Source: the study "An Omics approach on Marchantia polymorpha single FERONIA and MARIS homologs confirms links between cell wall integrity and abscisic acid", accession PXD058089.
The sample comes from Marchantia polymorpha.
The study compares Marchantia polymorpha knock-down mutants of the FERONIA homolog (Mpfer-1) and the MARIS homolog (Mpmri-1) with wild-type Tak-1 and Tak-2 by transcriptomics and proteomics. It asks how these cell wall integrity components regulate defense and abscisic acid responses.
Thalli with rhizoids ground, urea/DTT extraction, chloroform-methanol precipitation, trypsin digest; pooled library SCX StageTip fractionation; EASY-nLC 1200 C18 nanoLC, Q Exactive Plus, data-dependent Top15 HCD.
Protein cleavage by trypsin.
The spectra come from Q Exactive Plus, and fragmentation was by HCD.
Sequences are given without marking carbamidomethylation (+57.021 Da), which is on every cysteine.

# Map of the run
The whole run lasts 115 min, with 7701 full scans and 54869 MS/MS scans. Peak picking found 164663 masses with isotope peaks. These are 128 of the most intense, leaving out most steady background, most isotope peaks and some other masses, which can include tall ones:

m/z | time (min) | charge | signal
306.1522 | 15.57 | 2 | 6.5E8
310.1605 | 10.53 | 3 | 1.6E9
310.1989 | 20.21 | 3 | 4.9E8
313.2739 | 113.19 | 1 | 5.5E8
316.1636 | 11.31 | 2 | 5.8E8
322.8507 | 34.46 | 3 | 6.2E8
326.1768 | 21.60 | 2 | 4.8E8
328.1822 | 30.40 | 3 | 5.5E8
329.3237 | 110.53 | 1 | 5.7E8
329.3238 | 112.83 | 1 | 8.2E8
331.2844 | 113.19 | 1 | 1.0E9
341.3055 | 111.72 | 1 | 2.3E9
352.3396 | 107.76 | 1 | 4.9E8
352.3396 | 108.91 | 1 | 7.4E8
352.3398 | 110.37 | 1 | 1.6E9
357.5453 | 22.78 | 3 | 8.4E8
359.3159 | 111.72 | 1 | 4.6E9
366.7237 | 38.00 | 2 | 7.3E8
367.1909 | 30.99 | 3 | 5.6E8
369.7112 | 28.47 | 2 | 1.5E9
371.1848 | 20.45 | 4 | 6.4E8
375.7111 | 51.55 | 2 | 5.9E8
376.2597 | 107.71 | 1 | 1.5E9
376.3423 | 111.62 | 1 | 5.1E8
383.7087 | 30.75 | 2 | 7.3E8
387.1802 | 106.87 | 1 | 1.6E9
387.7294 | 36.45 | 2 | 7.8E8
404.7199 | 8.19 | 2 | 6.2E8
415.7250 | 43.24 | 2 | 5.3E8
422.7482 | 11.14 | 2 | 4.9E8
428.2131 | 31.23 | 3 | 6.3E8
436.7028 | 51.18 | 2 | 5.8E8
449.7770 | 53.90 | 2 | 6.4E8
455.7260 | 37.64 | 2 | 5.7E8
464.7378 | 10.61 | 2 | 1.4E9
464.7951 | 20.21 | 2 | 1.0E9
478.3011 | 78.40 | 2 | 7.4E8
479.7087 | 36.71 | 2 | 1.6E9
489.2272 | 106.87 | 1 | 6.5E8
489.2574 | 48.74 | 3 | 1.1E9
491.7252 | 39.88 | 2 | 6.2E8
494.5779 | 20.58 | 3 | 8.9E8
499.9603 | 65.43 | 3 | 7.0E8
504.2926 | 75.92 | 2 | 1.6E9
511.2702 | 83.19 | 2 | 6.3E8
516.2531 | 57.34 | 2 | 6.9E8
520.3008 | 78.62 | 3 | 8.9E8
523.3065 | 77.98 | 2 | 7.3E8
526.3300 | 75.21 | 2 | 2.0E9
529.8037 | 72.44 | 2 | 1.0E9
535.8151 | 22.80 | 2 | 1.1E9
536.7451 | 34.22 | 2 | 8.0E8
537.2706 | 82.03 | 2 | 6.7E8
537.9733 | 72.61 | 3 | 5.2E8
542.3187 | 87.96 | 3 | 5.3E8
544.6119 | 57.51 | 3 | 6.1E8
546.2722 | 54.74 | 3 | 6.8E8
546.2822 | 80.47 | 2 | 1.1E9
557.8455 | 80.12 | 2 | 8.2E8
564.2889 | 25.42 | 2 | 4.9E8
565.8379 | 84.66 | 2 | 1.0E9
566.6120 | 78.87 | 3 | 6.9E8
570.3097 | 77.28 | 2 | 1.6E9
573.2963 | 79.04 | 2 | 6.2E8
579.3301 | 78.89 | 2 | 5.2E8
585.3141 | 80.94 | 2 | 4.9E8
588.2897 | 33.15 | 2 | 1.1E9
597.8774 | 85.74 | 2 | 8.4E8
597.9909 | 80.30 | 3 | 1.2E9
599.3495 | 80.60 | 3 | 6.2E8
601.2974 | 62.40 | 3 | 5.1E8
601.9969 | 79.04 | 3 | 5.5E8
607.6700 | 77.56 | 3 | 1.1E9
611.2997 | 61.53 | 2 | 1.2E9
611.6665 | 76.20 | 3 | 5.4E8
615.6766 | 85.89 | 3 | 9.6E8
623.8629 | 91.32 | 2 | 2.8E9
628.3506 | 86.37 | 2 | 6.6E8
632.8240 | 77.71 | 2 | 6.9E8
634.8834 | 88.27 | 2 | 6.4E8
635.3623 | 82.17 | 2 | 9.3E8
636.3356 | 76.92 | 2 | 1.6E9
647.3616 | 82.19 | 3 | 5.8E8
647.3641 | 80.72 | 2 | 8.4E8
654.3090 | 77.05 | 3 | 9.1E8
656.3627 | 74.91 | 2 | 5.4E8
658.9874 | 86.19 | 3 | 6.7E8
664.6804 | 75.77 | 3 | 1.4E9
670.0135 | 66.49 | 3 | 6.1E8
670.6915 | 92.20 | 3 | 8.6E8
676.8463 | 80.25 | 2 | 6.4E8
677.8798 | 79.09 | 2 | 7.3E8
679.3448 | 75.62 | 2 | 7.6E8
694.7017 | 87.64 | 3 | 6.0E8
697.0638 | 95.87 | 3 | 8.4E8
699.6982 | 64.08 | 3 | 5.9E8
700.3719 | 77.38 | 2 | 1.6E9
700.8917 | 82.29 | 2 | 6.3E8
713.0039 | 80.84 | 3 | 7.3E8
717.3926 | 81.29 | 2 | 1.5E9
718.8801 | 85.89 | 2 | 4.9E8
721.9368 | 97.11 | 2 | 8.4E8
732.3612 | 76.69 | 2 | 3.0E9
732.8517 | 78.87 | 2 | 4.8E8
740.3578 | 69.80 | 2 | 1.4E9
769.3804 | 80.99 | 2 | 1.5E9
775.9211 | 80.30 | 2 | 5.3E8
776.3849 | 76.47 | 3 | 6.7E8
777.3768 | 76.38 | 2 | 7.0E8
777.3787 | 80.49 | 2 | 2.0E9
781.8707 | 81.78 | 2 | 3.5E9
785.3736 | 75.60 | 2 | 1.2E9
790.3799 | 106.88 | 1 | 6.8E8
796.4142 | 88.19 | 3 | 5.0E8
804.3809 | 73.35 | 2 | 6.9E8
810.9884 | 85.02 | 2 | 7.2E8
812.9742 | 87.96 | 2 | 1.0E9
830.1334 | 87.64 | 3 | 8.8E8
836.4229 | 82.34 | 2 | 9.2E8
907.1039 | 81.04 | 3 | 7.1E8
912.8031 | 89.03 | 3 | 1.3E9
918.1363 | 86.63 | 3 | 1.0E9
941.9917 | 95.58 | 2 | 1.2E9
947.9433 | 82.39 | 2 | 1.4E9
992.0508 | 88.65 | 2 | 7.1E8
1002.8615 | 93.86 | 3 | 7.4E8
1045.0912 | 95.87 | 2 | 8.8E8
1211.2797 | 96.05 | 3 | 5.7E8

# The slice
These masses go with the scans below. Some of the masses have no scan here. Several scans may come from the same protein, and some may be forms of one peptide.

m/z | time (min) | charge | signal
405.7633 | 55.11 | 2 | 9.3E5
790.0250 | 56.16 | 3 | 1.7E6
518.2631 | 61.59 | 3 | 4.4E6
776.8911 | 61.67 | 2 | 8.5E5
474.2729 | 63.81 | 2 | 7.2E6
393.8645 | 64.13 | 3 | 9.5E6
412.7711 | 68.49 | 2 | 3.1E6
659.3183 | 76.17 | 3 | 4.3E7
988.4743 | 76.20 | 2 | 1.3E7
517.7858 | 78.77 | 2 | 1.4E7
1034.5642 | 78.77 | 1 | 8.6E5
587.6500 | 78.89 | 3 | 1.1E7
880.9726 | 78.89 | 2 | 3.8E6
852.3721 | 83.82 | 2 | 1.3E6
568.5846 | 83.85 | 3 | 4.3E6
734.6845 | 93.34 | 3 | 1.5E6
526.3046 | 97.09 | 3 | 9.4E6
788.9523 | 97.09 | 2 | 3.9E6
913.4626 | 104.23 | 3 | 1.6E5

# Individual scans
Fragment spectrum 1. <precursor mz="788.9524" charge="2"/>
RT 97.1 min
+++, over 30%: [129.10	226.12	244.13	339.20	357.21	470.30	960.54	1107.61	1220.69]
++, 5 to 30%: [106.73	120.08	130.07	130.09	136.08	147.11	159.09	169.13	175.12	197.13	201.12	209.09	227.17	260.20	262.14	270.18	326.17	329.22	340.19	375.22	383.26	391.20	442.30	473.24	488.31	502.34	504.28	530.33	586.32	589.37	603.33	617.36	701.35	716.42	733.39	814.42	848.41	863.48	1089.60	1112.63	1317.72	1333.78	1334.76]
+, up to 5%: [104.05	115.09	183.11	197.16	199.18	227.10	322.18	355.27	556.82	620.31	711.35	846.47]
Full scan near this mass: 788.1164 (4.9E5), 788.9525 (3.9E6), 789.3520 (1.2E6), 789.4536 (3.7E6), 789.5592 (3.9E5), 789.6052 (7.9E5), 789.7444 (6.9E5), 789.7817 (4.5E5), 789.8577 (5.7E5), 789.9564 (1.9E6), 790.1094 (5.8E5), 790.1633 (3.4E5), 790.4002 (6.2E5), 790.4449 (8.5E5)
Fragment ions:
960.54 y8
1107.61 y9
357.21 b3
129.10 y1-H2O
1220.69 y10
244.13 b2
226.12 b2-H2O
339.20 b3-H2O
470.30 b4
617.36 b5
1333.78 y11
260.20 y2
147.11 y1
701.35 internal-PFLDID
488.31 y4
473.24 internal-PFLD
442.30 a4
589.37 a5
329.22 a3
120.08 immonium F
502.34 internal-KLIF
603.33 y5
716.42 y6
1089.60 b9
375.22 y3
130.09 y1-NH3
227.17 internal-LI
586.32 internal-PFLDI
863.48 y7
340.19 b3-NH3
355.27 internal-KLI
199.18 internal-LI-CO
227.10 b2-NH3
Peptide matches:
1. DKLIFPFLDIDLK (0.99)
Protein: isocitrate dehydrogenase (NADP(+)) (AXG93_4242s1020, A0A176VVJ8)

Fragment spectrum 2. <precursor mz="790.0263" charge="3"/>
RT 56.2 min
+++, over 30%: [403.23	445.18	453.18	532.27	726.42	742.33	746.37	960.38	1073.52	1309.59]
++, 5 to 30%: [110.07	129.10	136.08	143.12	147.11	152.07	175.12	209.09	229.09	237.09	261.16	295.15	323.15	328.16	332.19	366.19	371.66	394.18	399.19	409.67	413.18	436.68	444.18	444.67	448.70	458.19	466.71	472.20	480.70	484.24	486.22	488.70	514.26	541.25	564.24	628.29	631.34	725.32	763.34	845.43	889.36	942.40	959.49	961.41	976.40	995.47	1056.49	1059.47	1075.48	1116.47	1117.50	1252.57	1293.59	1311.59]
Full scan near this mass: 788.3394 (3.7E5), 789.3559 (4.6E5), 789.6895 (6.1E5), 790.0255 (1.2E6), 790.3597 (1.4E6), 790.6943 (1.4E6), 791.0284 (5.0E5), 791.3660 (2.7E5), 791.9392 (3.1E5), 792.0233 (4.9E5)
Fragment ions: no ion series assigned
Peptide matches: unidentified

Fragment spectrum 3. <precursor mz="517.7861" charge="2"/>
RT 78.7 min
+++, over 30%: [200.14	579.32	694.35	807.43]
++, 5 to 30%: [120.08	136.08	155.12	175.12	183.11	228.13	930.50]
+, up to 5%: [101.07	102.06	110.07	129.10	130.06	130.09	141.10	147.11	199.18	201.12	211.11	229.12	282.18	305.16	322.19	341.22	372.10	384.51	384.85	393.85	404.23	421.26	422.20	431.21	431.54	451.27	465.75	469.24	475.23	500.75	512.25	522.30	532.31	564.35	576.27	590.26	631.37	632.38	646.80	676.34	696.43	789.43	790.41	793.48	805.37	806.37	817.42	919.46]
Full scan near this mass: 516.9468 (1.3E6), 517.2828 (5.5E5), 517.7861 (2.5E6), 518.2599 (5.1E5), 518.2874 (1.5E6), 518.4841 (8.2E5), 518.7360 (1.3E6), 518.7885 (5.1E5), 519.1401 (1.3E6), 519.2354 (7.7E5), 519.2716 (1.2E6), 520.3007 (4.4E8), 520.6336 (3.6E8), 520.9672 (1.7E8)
Fragment ions:
200.14 a2
807.43 y7
579.32 y5
694.35 y6
228.13 b2
183.11 internal-TV-H2O
120.08 immonium F
175.12 y1
341.22 b3
305.16 y2-NH3
201.12 internal-TV
789.43 y7-H2O
322.19 y2
421.26 y3
522.30 y4
790.41 y7-NH3
229.12 internal-LN(deam)
676.34 y6-H2O
211.11 b2-NH3
Peptide matches:
1. NILN(deam)GTVFR (0.99)
Protein: isocitrate dehydrogenase (NADP(+)) (AXG93_4242s1020, A0A176VVJ8)

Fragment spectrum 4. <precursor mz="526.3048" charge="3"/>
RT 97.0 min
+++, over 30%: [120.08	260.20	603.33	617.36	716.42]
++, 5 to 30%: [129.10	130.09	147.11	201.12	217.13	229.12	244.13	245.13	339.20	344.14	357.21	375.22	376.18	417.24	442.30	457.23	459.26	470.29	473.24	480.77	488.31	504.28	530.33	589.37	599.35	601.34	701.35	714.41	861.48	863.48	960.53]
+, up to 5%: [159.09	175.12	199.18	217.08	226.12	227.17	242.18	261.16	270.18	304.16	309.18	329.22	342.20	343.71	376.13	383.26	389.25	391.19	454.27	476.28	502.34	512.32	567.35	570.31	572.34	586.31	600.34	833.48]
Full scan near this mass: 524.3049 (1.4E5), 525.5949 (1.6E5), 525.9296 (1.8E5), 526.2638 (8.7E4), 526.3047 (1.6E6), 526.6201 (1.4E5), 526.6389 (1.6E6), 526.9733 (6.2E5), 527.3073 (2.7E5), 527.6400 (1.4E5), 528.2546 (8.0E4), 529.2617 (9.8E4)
Same neutral mass as scan 1, in a different charge state and at about the same time. Shared peaks include that scan's y1, y2, y3, y4, y5, y6, y7 and y8.
Fragment ions:
120.08 immonium F
617.36 b5
716.42 y6
260.20 y2
603.33 y5
470.29 b4
863.48 y7
488.31 y4
480.77 y8^2
147.11 y1
217.13 internal-FP-CO
229.12 internal-LD
129.10 y1-H2O
344.14 internal-DID
457.23 internal-LDID
375.22 y3
357.21 b3
960.53 y8
861.48 b7
201.12 internal-LD-CO
589.37 a5
245.13 internal-FP
339.20 b3-H2O
714.41 b6
473.24 internal-PFLD
701.35 internal-PFLDID
130.09 y1-NH3
442.30 a4
244.13 b2
376.18 internal-FLD
599.35 b5-H2O
226.12 b2-H2O
227.17 internal-LI
242.18 y2-H2O
329.22 a3
502.34 internal-KLIF
261.16 internal-IF
833.48 a7
600.34 b5-NH3
586.31 y5-NH3
342.20 internal-LDI
199.18 internal-LI-CO
309.18 b5^2
Peptide matches:
1. DKLIFPFLDIDLK (0.99)
Protein: isocitrate dehydrogenase (NADP(+)) (AXG93_4242s1020, A0A176VVJ8)

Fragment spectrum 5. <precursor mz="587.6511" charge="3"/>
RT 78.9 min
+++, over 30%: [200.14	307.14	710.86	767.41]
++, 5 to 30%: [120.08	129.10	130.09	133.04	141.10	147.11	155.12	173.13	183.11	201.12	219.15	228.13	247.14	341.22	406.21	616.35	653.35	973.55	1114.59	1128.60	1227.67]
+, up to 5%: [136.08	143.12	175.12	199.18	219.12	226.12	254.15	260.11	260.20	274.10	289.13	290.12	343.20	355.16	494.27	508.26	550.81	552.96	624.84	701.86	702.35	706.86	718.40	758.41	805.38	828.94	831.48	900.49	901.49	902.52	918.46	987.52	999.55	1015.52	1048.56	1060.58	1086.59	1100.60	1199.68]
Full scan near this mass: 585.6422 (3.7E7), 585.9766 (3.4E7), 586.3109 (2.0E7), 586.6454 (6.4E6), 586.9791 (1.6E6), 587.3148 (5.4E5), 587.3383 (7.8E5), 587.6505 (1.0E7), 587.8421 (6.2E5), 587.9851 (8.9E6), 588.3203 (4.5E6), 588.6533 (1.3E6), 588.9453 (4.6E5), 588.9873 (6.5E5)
Compared with scan 3, the neutral mass is about 726.37 Da heavier. The peaks in common include scan 3's b2 and b3. Shifted by that mass: scan 3's y1 to 901.49 (y7 here), y2 to 1048.56 (y8 here).
Fragment ions:
200.14 a2
767.41 y13^2
710.86 y12^2
307.14 y2
228.13 b2
653.35 y11^2
183.11 internal-TV-H2O
147.11 y1
406.21 y3
129.10 y1-H2O
247.14 internal-VF
133.04 immonium C(cam)
219.15 internal-VF-CO
341.22 b3
616.35 y5
120.08 immonium F
201.12 internal-TV
130.09 y1-NH3
173.13 internal-TV-CO
289.13 y2-H2O
758.41 y13-H2O^2
1048.56 y8
290.12 y2-NH3
901.49 y7
260.11 internal-VC
702.35 y12-NH3^2
624.84 y10^2
701.86 y12-H2O^2
274.10 internal-N(deam)GT
Peptide matches:
1. NILN(deam)GTVFREPIVCK (0.90)
Protein: isocitrate dehydrogenase (NADP(+)) (AXG93_4242s1020, A0A176VVJ8)

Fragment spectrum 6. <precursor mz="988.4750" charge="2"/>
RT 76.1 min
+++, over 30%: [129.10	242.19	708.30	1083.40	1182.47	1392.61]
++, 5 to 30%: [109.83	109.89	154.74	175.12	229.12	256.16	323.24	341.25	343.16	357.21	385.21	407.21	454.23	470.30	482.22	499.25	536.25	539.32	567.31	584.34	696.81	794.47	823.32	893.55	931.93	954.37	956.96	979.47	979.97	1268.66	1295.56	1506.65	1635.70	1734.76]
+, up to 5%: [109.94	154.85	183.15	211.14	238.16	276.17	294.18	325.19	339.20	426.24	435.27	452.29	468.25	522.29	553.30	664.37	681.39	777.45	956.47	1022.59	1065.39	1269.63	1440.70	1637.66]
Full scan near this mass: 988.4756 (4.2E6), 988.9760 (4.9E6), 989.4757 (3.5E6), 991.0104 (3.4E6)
Fragment ions:
1392.61 y12
1083.40 y9
708.30 y6
242.19 b2
1182.47 y10
1506.65 y13
584.34 b5
1635.70 y14
536.25 y4
341.25 b3
1734.76 y15
470.30 b4
979.97 p-NH3^2
954.37 y8
567.31 b5-NH3
931.93 y16^2
979.47 p-H2O^2
175.12 y1
893.55 b8
1295.56 y11
794.47 b7
454.23 internal-ENPI
823.32 y7
343.16 internal-VEN
1268.66 b11
323.24 b3-H2O
407.21 y3
696.81 y12^2
357.21 internal-KVE
229.12 internal-VE
1022.59 b9
339.20 internal-KVE-H2O
681.39 b6
1440.70 b13
183.15 internal-PI-CO
211.14 internal-PI
777.45 b7-NH3
452.29 b4-H2O
1065.39 y9-H2O
664.37 b6-NH3
325.19 internal-NPI
276.17 y2
Peptide matches:
1. IKVENPIVEMDGDEMTR (0.99)
Protein: isocitrate dehydrogenase (NADP(+)) (AXG93_4242s1020, A0A176VVJ8)

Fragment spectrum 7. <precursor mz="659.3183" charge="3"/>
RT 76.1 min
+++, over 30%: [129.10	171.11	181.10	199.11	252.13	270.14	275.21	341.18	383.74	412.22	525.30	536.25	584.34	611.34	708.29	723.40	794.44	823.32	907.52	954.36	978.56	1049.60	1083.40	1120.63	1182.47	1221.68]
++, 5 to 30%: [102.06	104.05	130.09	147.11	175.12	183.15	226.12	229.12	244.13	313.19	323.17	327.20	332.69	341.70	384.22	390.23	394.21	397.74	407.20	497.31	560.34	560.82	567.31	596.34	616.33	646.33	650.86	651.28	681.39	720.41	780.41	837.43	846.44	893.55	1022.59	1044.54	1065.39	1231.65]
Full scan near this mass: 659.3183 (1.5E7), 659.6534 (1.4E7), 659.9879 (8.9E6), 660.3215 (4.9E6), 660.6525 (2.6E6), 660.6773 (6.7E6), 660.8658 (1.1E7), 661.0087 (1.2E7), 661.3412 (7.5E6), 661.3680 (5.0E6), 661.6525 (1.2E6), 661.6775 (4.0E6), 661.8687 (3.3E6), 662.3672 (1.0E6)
Same neutral mass as scan 6, at another charge and at about the same time. Shared peaks include scan 6's y1, y3, y4, y6, y7, y8, y9 and y10.
Fragment ions:
823.32 y7
708.29 y6
1182.47 y10
954.36 y8
1083.40 y9
584.34 b5
536.25 y4
104.05 immonium M
1022.59 b9
681.39 b6
102.06 immonium E
567.31 b5-NH3
893.55 b8
407.20 y3
175.12 y1
651.28 y5
1065.39 y9-H2O
332.69 b6-NH3^2
397.74 b7^2
Peptide matches:
1. IKVENPIVEMDGDEMTR (0.99)
Protein: isocitrate dehydrogenase (NADP(+)) (AXG93_4242s1020, A0A176VVJ8)

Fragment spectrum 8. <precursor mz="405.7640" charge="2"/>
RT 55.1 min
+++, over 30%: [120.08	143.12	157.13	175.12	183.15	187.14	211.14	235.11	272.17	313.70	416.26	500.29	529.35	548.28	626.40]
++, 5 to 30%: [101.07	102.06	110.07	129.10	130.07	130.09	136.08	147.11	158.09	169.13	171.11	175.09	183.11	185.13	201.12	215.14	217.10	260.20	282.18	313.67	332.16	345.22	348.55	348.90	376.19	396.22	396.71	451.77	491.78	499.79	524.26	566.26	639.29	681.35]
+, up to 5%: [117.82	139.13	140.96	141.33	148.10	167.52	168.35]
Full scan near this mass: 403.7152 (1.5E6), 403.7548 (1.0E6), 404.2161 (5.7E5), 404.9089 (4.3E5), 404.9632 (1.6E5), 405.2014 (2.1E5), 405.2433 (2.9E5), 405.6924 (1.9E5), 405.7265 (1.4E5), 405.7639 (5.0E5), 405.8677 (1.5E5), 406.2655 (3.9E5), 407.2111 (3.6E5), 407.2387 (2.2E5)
Fragment ions:
416.26 y4
313.70 y6^2
626.40 y6
529.35 y5
157.13 a2
175.12 y1
185.13 b2
345.22 y3
158.09 y1-NH3
282.18 b3
Peptide matches:
1. ALPLAAVR (0.85)
Protein: Protein SDA1 (Mp_5g17670, A0AAF6BJF2)

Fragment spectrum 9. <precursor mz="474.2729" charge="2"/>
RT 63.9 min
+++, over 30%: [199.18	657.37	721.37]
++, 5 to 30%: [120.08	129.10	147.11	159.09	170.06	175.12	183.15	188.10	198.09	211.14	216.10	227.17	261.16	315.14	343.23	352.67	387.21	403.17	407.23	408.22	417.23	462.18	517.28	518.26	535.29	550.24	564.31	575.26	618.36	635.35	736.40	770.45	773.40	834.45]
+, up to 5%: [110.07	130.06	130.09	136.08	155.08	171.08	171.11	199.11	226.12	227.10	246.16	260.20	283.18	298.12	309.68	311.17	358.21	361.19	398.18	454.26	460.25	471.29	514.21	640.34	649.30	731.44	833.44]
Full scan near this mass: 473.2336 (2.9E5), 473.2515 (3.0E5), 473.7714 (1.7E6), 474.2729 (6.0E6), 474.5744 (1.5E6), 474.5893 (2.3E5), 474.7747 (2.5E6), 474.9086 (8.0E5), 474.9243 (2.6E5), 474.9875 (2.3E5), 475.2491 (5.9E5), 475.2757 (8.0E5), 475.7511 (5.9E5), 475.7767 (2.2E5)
Fragment ions:
199.18 a2
721.37 y5
657.37 y5-CH4SO
227.17 b2
159.09 immonium W
407.23 y3
834.45 y6
129.10 y1-H2O
462.18 internal-WQM(ox)
315.14 internal-WQ
147.11 y1
770.45 y6-CH4SO
518.26 y4-NH3
535.29 y4
343.23 y3-CH4SO
352.67 y5-NH3^2
575.26 internal-IWQM(ox)
517.28 y4-H2O
130.09 y1-NH3
471.29 y4-CH4SO
361.19 y5^2
260.20 y2
Peptide matches:
1. IIWQM(ox)IK (0.99)
Protein: isocitrate dehydrogenase (NADP(+)) (AXG93_4242s1020, A0A176VVJ8)

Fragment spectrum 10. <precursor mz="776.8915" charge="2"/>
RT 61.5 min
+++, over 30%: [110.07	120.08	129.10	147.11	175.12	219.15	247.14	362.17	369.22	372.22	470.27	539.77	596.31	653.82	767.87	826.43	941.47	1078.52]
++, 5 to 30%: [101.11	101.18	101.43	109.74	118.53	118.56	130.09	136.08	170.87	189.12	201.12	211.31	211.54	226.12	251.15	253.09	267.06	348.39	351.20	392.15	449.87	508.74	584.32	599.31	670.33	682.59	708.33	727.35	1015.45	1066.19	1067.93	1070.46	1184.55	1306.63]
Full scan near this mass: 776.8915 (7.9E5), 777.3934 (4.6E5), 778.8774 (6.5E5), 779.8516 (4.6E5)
Fragment ions:
1078.52 y9
362.17 b3
941.47 y8
120.08 immonium F
539.77 y9^2
369.22 y3
110.07 immonium H
175.12 y1
596.31 y10^2
826.43 y7
653.82 y11^2
767.87 p-H2O^2
219.15 a2
470.27 y4
247.14 b2
599.31 y5
1306.63 y11
727.35 b6
251.15 internal-IH
1184.55 b10
253.09 internal-HD
Peptide matches:
1. FVDIHDNLETPPR (0.99)
Protein: Dipeptidylpeptidase IV N-terminal domain-containing protein (AXG93_2839s1240, A0A176VDM1)

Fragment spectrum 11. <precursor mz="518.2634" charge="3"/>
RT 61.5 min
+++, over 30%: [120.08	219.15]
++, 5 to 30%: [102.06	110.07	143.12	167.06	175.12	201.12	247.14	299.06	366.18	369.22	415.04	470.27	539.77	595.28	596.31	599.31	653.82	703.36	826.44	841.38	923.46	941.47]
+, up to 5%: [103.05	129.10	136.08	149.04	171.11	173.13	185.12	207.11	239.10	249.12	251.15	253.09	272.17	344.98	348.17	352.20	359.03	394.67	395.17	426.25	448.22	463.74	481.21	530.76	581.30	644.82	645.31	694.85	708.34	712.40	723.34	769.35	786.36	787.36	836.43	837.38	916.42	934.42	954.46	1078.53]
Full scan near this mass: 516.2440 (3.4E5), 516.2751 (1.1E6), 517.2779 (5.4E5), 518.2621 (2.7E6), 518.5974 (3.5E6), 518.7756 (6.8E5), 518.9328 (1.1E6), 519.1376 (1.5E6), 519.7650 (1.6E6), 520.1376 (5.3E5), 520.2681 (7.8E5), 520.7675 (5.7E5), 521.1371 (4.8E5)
The same neutral mass as scan 10, at another charge and at about the same time. Recurring here: that scan's y4, y5, y7, y8, y9, y9^2, y10^2 and y11^2.
Fragment ions:
120.08 immonium F
219.15 a2
369.22 y3
539.77 y9^2
470.27 y4
110.07 immonium H
653.82 y11^2
941.47 y8
599.31 y5
175.12 y1
247.14 b2
703.36 y12^2
826.44 y7
366.18 internal-DIH
596.31 y10^2
923.46 y8-H2O
102.06 immonium E
841.38 b7
645.31 y11-NH3^2
272.17 y2
253.09 internal-HD
185.12 y3^2
530.76 y9-H2O^2
352.20 y3-NH3
712.40 y6
644.82 y11-H2O^2
581.30 y5-H2O
481.21 internal-DIHD
251.15 internal-IH
1078.53 y9
954.46 b8
694.85 y12-NH3^2
Peptide matches:
1. FVDIHDNLETPPR (0.99)
Protein: Dipeptidylpeptidase IV N-terminal domain-containing protein (AXG93_2839s1240, A0A176VDM1)

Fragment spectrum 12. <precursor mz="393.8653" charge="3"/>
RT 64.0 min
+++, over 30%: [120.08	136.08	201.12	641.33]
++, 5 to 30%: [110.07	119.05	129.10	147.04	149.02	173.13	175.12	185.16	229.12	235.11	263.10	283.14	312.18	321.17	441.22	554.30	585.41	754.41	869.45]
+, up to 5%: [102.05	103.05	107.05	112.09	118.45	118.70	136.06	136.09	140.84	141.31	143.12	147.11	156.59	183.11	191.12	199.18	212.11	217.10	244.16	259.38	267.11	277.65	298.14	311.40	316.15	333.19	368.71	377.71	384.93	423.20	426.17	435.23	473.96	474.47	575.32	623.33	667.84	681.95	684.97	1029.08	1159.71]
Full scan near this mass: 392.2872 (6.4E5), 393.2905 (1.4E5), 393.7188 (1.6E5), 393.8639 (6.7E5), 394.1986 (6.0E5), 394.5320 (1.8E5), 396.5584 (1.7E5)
Fragment ions:
136.08 immonium Y
120.08 immonium F
641.33 y5
201.12 internal-LS
441.22 y3
312.18 y2
175.12 y1
173.13 internal-LS-CO
283.14 a2
263.10 internal-FD
554.30 y4
754.41 y6
869.45 y7
321.17 y5^2
229.12 internal-DL
235.11 internal-FD-CO
110.07 immonium H
435.23 y7^2
377.71 y6^2
298.14 internal-DLS-H2O
426.17 b3
316.15 internal-DLS
423.20 y3-H2O
212.11 y3-H2O^2
277.65 y4^2
623.33 y5-H2O
183.11 internal-LS-H2O
102.05 immonium E
368.71 y6-H2O^2
267.11 internal-EH
112.09 immonium R-NH3
156.59 y2^2
Peptide matches:
1. YFDLSIEHR (0.99)
Protein: isocitrate dehydrogenase (NADP(+)) (AXG93_4242s1020, A0A176VVJ8)

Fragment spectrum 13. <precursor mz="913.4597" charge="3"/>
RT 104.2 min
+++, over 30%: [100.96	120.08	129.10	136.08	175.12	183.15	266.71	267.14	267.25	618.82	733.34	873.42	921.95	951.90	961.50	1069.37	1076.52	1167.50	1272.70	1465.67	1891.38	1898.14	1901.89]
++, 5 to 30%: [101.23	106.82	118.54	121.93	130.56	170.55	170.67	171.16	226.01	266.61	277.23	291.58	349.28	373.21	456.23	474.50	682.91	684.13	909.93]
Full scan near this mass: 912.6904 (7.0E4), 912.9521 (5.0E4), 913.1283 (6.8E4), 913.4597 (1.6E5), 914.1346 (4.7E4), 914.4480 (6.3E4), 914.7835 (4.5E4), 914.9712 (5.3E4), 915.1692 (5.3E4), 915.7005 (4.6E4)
Fragment ions: no ion series assigned
Peptide matches: unknown

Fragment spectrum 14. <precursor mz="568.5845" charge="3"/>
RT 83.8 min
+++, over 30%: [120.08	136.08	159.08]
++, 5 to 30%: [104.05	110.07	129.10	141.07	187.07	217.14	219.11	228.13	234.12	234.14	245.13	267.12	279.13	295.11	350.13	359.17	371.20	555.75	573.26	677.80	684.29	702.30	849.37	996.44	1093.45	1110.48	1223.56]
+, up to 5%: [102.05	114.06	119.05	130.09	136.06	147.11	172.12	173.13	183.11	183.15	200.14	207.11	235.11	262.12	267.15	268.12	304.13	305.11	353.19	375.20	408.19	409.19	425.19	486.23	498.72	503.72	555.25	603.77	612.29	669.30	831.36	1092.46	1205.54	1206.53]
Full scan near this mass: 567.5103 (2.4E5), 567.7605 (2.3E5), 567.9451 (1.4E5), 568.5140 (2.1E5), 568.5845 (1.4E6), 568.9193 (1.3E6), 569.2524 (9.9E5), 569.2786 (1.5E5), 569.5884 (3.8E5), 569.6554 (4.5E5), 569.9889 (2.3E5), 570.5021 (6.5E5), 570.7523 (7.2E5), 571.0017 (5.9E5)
Fragment ions:
136.08 immonium Y
159.08 a2
120.08 immonium F
849.37 y7
267.12 internal-YM-CO
187.07 b2
217.14 internal-ML-CO
702.30 y6
1110.48 y9
996.44 y8
295.11 internal-YM
228.13 internal-LN
573.26 y5
350.13 b3
371.20 y3
104.05 immonium M
1223.56 y10
234.12 internal-NF-CO
684.29 y6-H2O
359.17 internal-MLN
245.13 internal-ML
234.14 y2
1093.45 y9-NH3
677.80 y11^2
555.75 y9^2
129.10 y1-H2O
110.07 immonium H
831.36 y7-H2O
612.29 y10^2
147.11 y1
102.05 immonium E
498.72 y8^2
1206.53 y10-NH3
603.77 y10-NH3^2
262.12 internal-NF
375.20 internal-LNF
200.14 internal-LN-CO
130.09 y1-NH3
235.11 y4-NH3^2
425.19 y7^2
353.19 y3-H2O
486.23 y4
555.25 y5-H2O
408.19 internal-YML
1092.46 y9-H2O
1205.54 y10-H2O
409.19 internal-NFF
Peptide matches:
1. DAYMLNFFESDHSK (0.99)
Protein: Uncharacterized protein (AXG93_4368s2260, A0A176W0P5)

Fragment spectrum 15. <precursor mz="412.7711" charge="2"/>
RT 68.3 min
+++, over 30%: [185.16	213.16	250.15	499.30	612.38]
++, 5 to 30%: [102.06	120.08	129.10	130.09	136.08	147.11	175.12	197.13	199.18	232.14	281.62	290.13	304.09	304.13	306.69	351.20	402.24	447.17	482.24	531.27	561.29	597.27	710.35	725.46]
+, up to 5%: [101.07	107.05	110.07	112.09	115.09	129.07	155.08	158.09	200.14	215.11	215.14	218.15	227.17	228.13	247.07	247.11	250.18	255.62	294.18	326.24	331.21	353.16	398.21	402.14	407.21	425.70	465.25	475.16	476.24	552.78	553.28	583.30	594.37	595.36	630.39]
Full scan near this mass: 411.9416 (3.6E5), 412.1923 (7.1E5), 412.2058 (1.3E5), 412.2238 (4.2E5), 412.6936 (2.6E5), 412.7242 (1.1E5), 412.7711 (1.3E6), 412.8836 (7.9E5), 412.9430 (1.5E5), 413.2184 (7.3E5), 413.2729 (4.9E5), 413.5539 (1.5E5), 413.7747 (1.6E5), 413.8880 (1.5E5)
Fragment ions:
499.30 y5
185.16 a2
213.16 b2
612.38 y6
250.15 y5^2
232.14 y2
175.12 y1
402.24 y4
306.69 y6^2
725.46 y7
155.08 internal-PG
228.13 internal-GLG
112.09 immonium R-NH3
215.11 y2-NH3
158.09 y1-NH3
326.24 b3
Peptide matches:
1. VILPGLGR (0.99)
Protein: tRNA-binding domain-containing protein (AXG93_1054s1430, A0A176WMH6)
Likely co-fragmented peptide: LLDMGFK/2 at m/z 412.22, with y1 147.11, b2 227.17, y2 294.18, y3 351.20, y4 482.24, y5 597.27, y6 710.35

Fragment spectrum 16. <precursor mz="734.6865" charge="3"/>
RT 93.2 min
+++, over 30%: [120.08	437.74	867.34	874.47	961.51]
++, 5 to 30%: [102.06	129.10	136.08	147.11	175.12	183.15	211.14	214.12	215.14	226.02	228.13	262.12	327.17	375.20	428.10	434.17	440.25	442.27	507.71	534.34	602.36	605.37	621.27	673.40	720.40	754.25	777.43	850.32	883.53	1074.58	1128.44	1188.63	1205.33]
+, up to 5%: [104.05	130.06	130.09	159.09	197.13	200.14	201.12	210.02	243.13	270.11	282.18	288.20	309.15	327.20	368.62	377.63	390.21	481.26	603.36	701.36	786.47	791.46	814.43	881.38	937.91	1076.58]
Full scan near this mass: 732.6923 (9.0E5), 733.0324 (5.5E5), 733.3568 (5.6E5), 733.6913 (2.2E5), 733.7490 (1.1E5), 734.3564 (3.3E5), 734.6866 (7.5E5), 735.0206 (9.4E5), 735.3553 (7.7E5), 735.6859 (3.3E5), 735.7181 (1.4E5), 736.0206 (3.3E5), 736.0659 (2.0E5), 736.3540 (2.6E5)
Fragment ions: no ion series assigned
Peptide matches: unknown

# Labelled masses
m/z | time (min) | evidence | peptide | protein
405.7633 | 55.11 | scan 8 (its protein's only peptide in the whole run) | ALPLAAVR | Protein SDA1 (A0AAF6BJF2) (rests on one peptide)
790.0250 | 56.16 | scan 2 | unknown | -
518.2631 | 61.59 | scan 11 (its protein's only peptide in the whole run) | FVDIHDNLETPPR | Dipeptidylpeptidase IV N-terminal domain-containing protein (A0A176VDM1) (rests on one peptide)
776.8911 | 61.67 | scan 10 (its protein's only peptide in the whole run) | FVDIHDNLETPPR | Dipeptidylpeptidase IV N-terminal domain-containing protein (A0A176VDM1) (rests on one peptide)
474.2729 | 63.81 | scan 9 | IIWQM(ox)IK | isocitrate dehydrogenase (NADP(+)) (A0A176VVJ8)
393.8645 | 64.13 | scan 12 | YFDLSIEHR | isocitrate dehydrogenase (NADP(+)) (A0A176VVJ8)
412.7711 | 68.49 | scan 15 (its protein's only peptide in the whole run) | VILPGLGR | tRNA-binding domain-containing protein (A0A176WMH6) (rests on one peptide)
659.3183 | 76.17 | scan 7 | IKVENPIVEMDGDEMTR | isocitrate dehydrogenase (NADP(+)) (A0A176VVJ8)
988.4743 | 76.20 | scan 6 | IKVENPIVEMDGDEMTR | isocitrate dehydrogenase (NADP(+)) (A0A176VVJ8)
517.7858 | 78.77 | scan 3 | NILN(deam)GTVFR | isocitrate dehydrogenase (NADP(+)) (A0A176VVJ8)
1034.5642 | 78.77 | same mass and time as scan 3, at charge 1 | NILN(deam)GTVFR | isocitrate dehydrogenase (NADP(+)) (A0A176VVJ8)
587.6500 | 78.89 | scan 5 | NILN(deam)GTVFREPIVCK | isocitrate dehydrogenase (NADP(+)) (A0A176VVJ8)
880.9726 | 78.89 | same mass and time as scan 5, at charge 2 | NILN(deam)GTVFREPIVCK | isocitrate dehydrogenase (NADP(+)) (A0A176VVJ8)
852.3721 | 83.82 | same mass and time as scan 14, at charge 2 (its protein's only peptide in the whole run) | DAYMLNFFESDHSK | Uncharacterized protein (A0A176W0P5) (rests on one peptide)
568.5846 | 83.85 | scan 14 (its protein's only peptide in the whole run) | DAYMLNFFESDHSK | Uncharacterized protein (A0A176W0P5) (rests on one peptide)
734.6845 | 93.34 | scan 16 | unknown | -
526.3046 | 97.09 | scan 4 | DKLIFPFLDIDLK | isocitrate dehydrogenase (NADP(+)) (A0A176VVJ8)
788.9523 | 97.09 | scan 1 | DKLIFPFLDIDLK | isocitrate dehydrogenase (NADP(+)) (A0A176VVJ8)
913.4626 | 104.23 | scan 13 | unknown | -

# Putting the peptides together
- Scans 1, 3, 4, 5, 6, 7, 9 and 12: 6 peptides of isocitrate dehydrogenase (NADP(+)) (AXG93_4242s1020, A0A176VVJ8). These scans cover residues 149-194 and 246-260 of its 672 residues.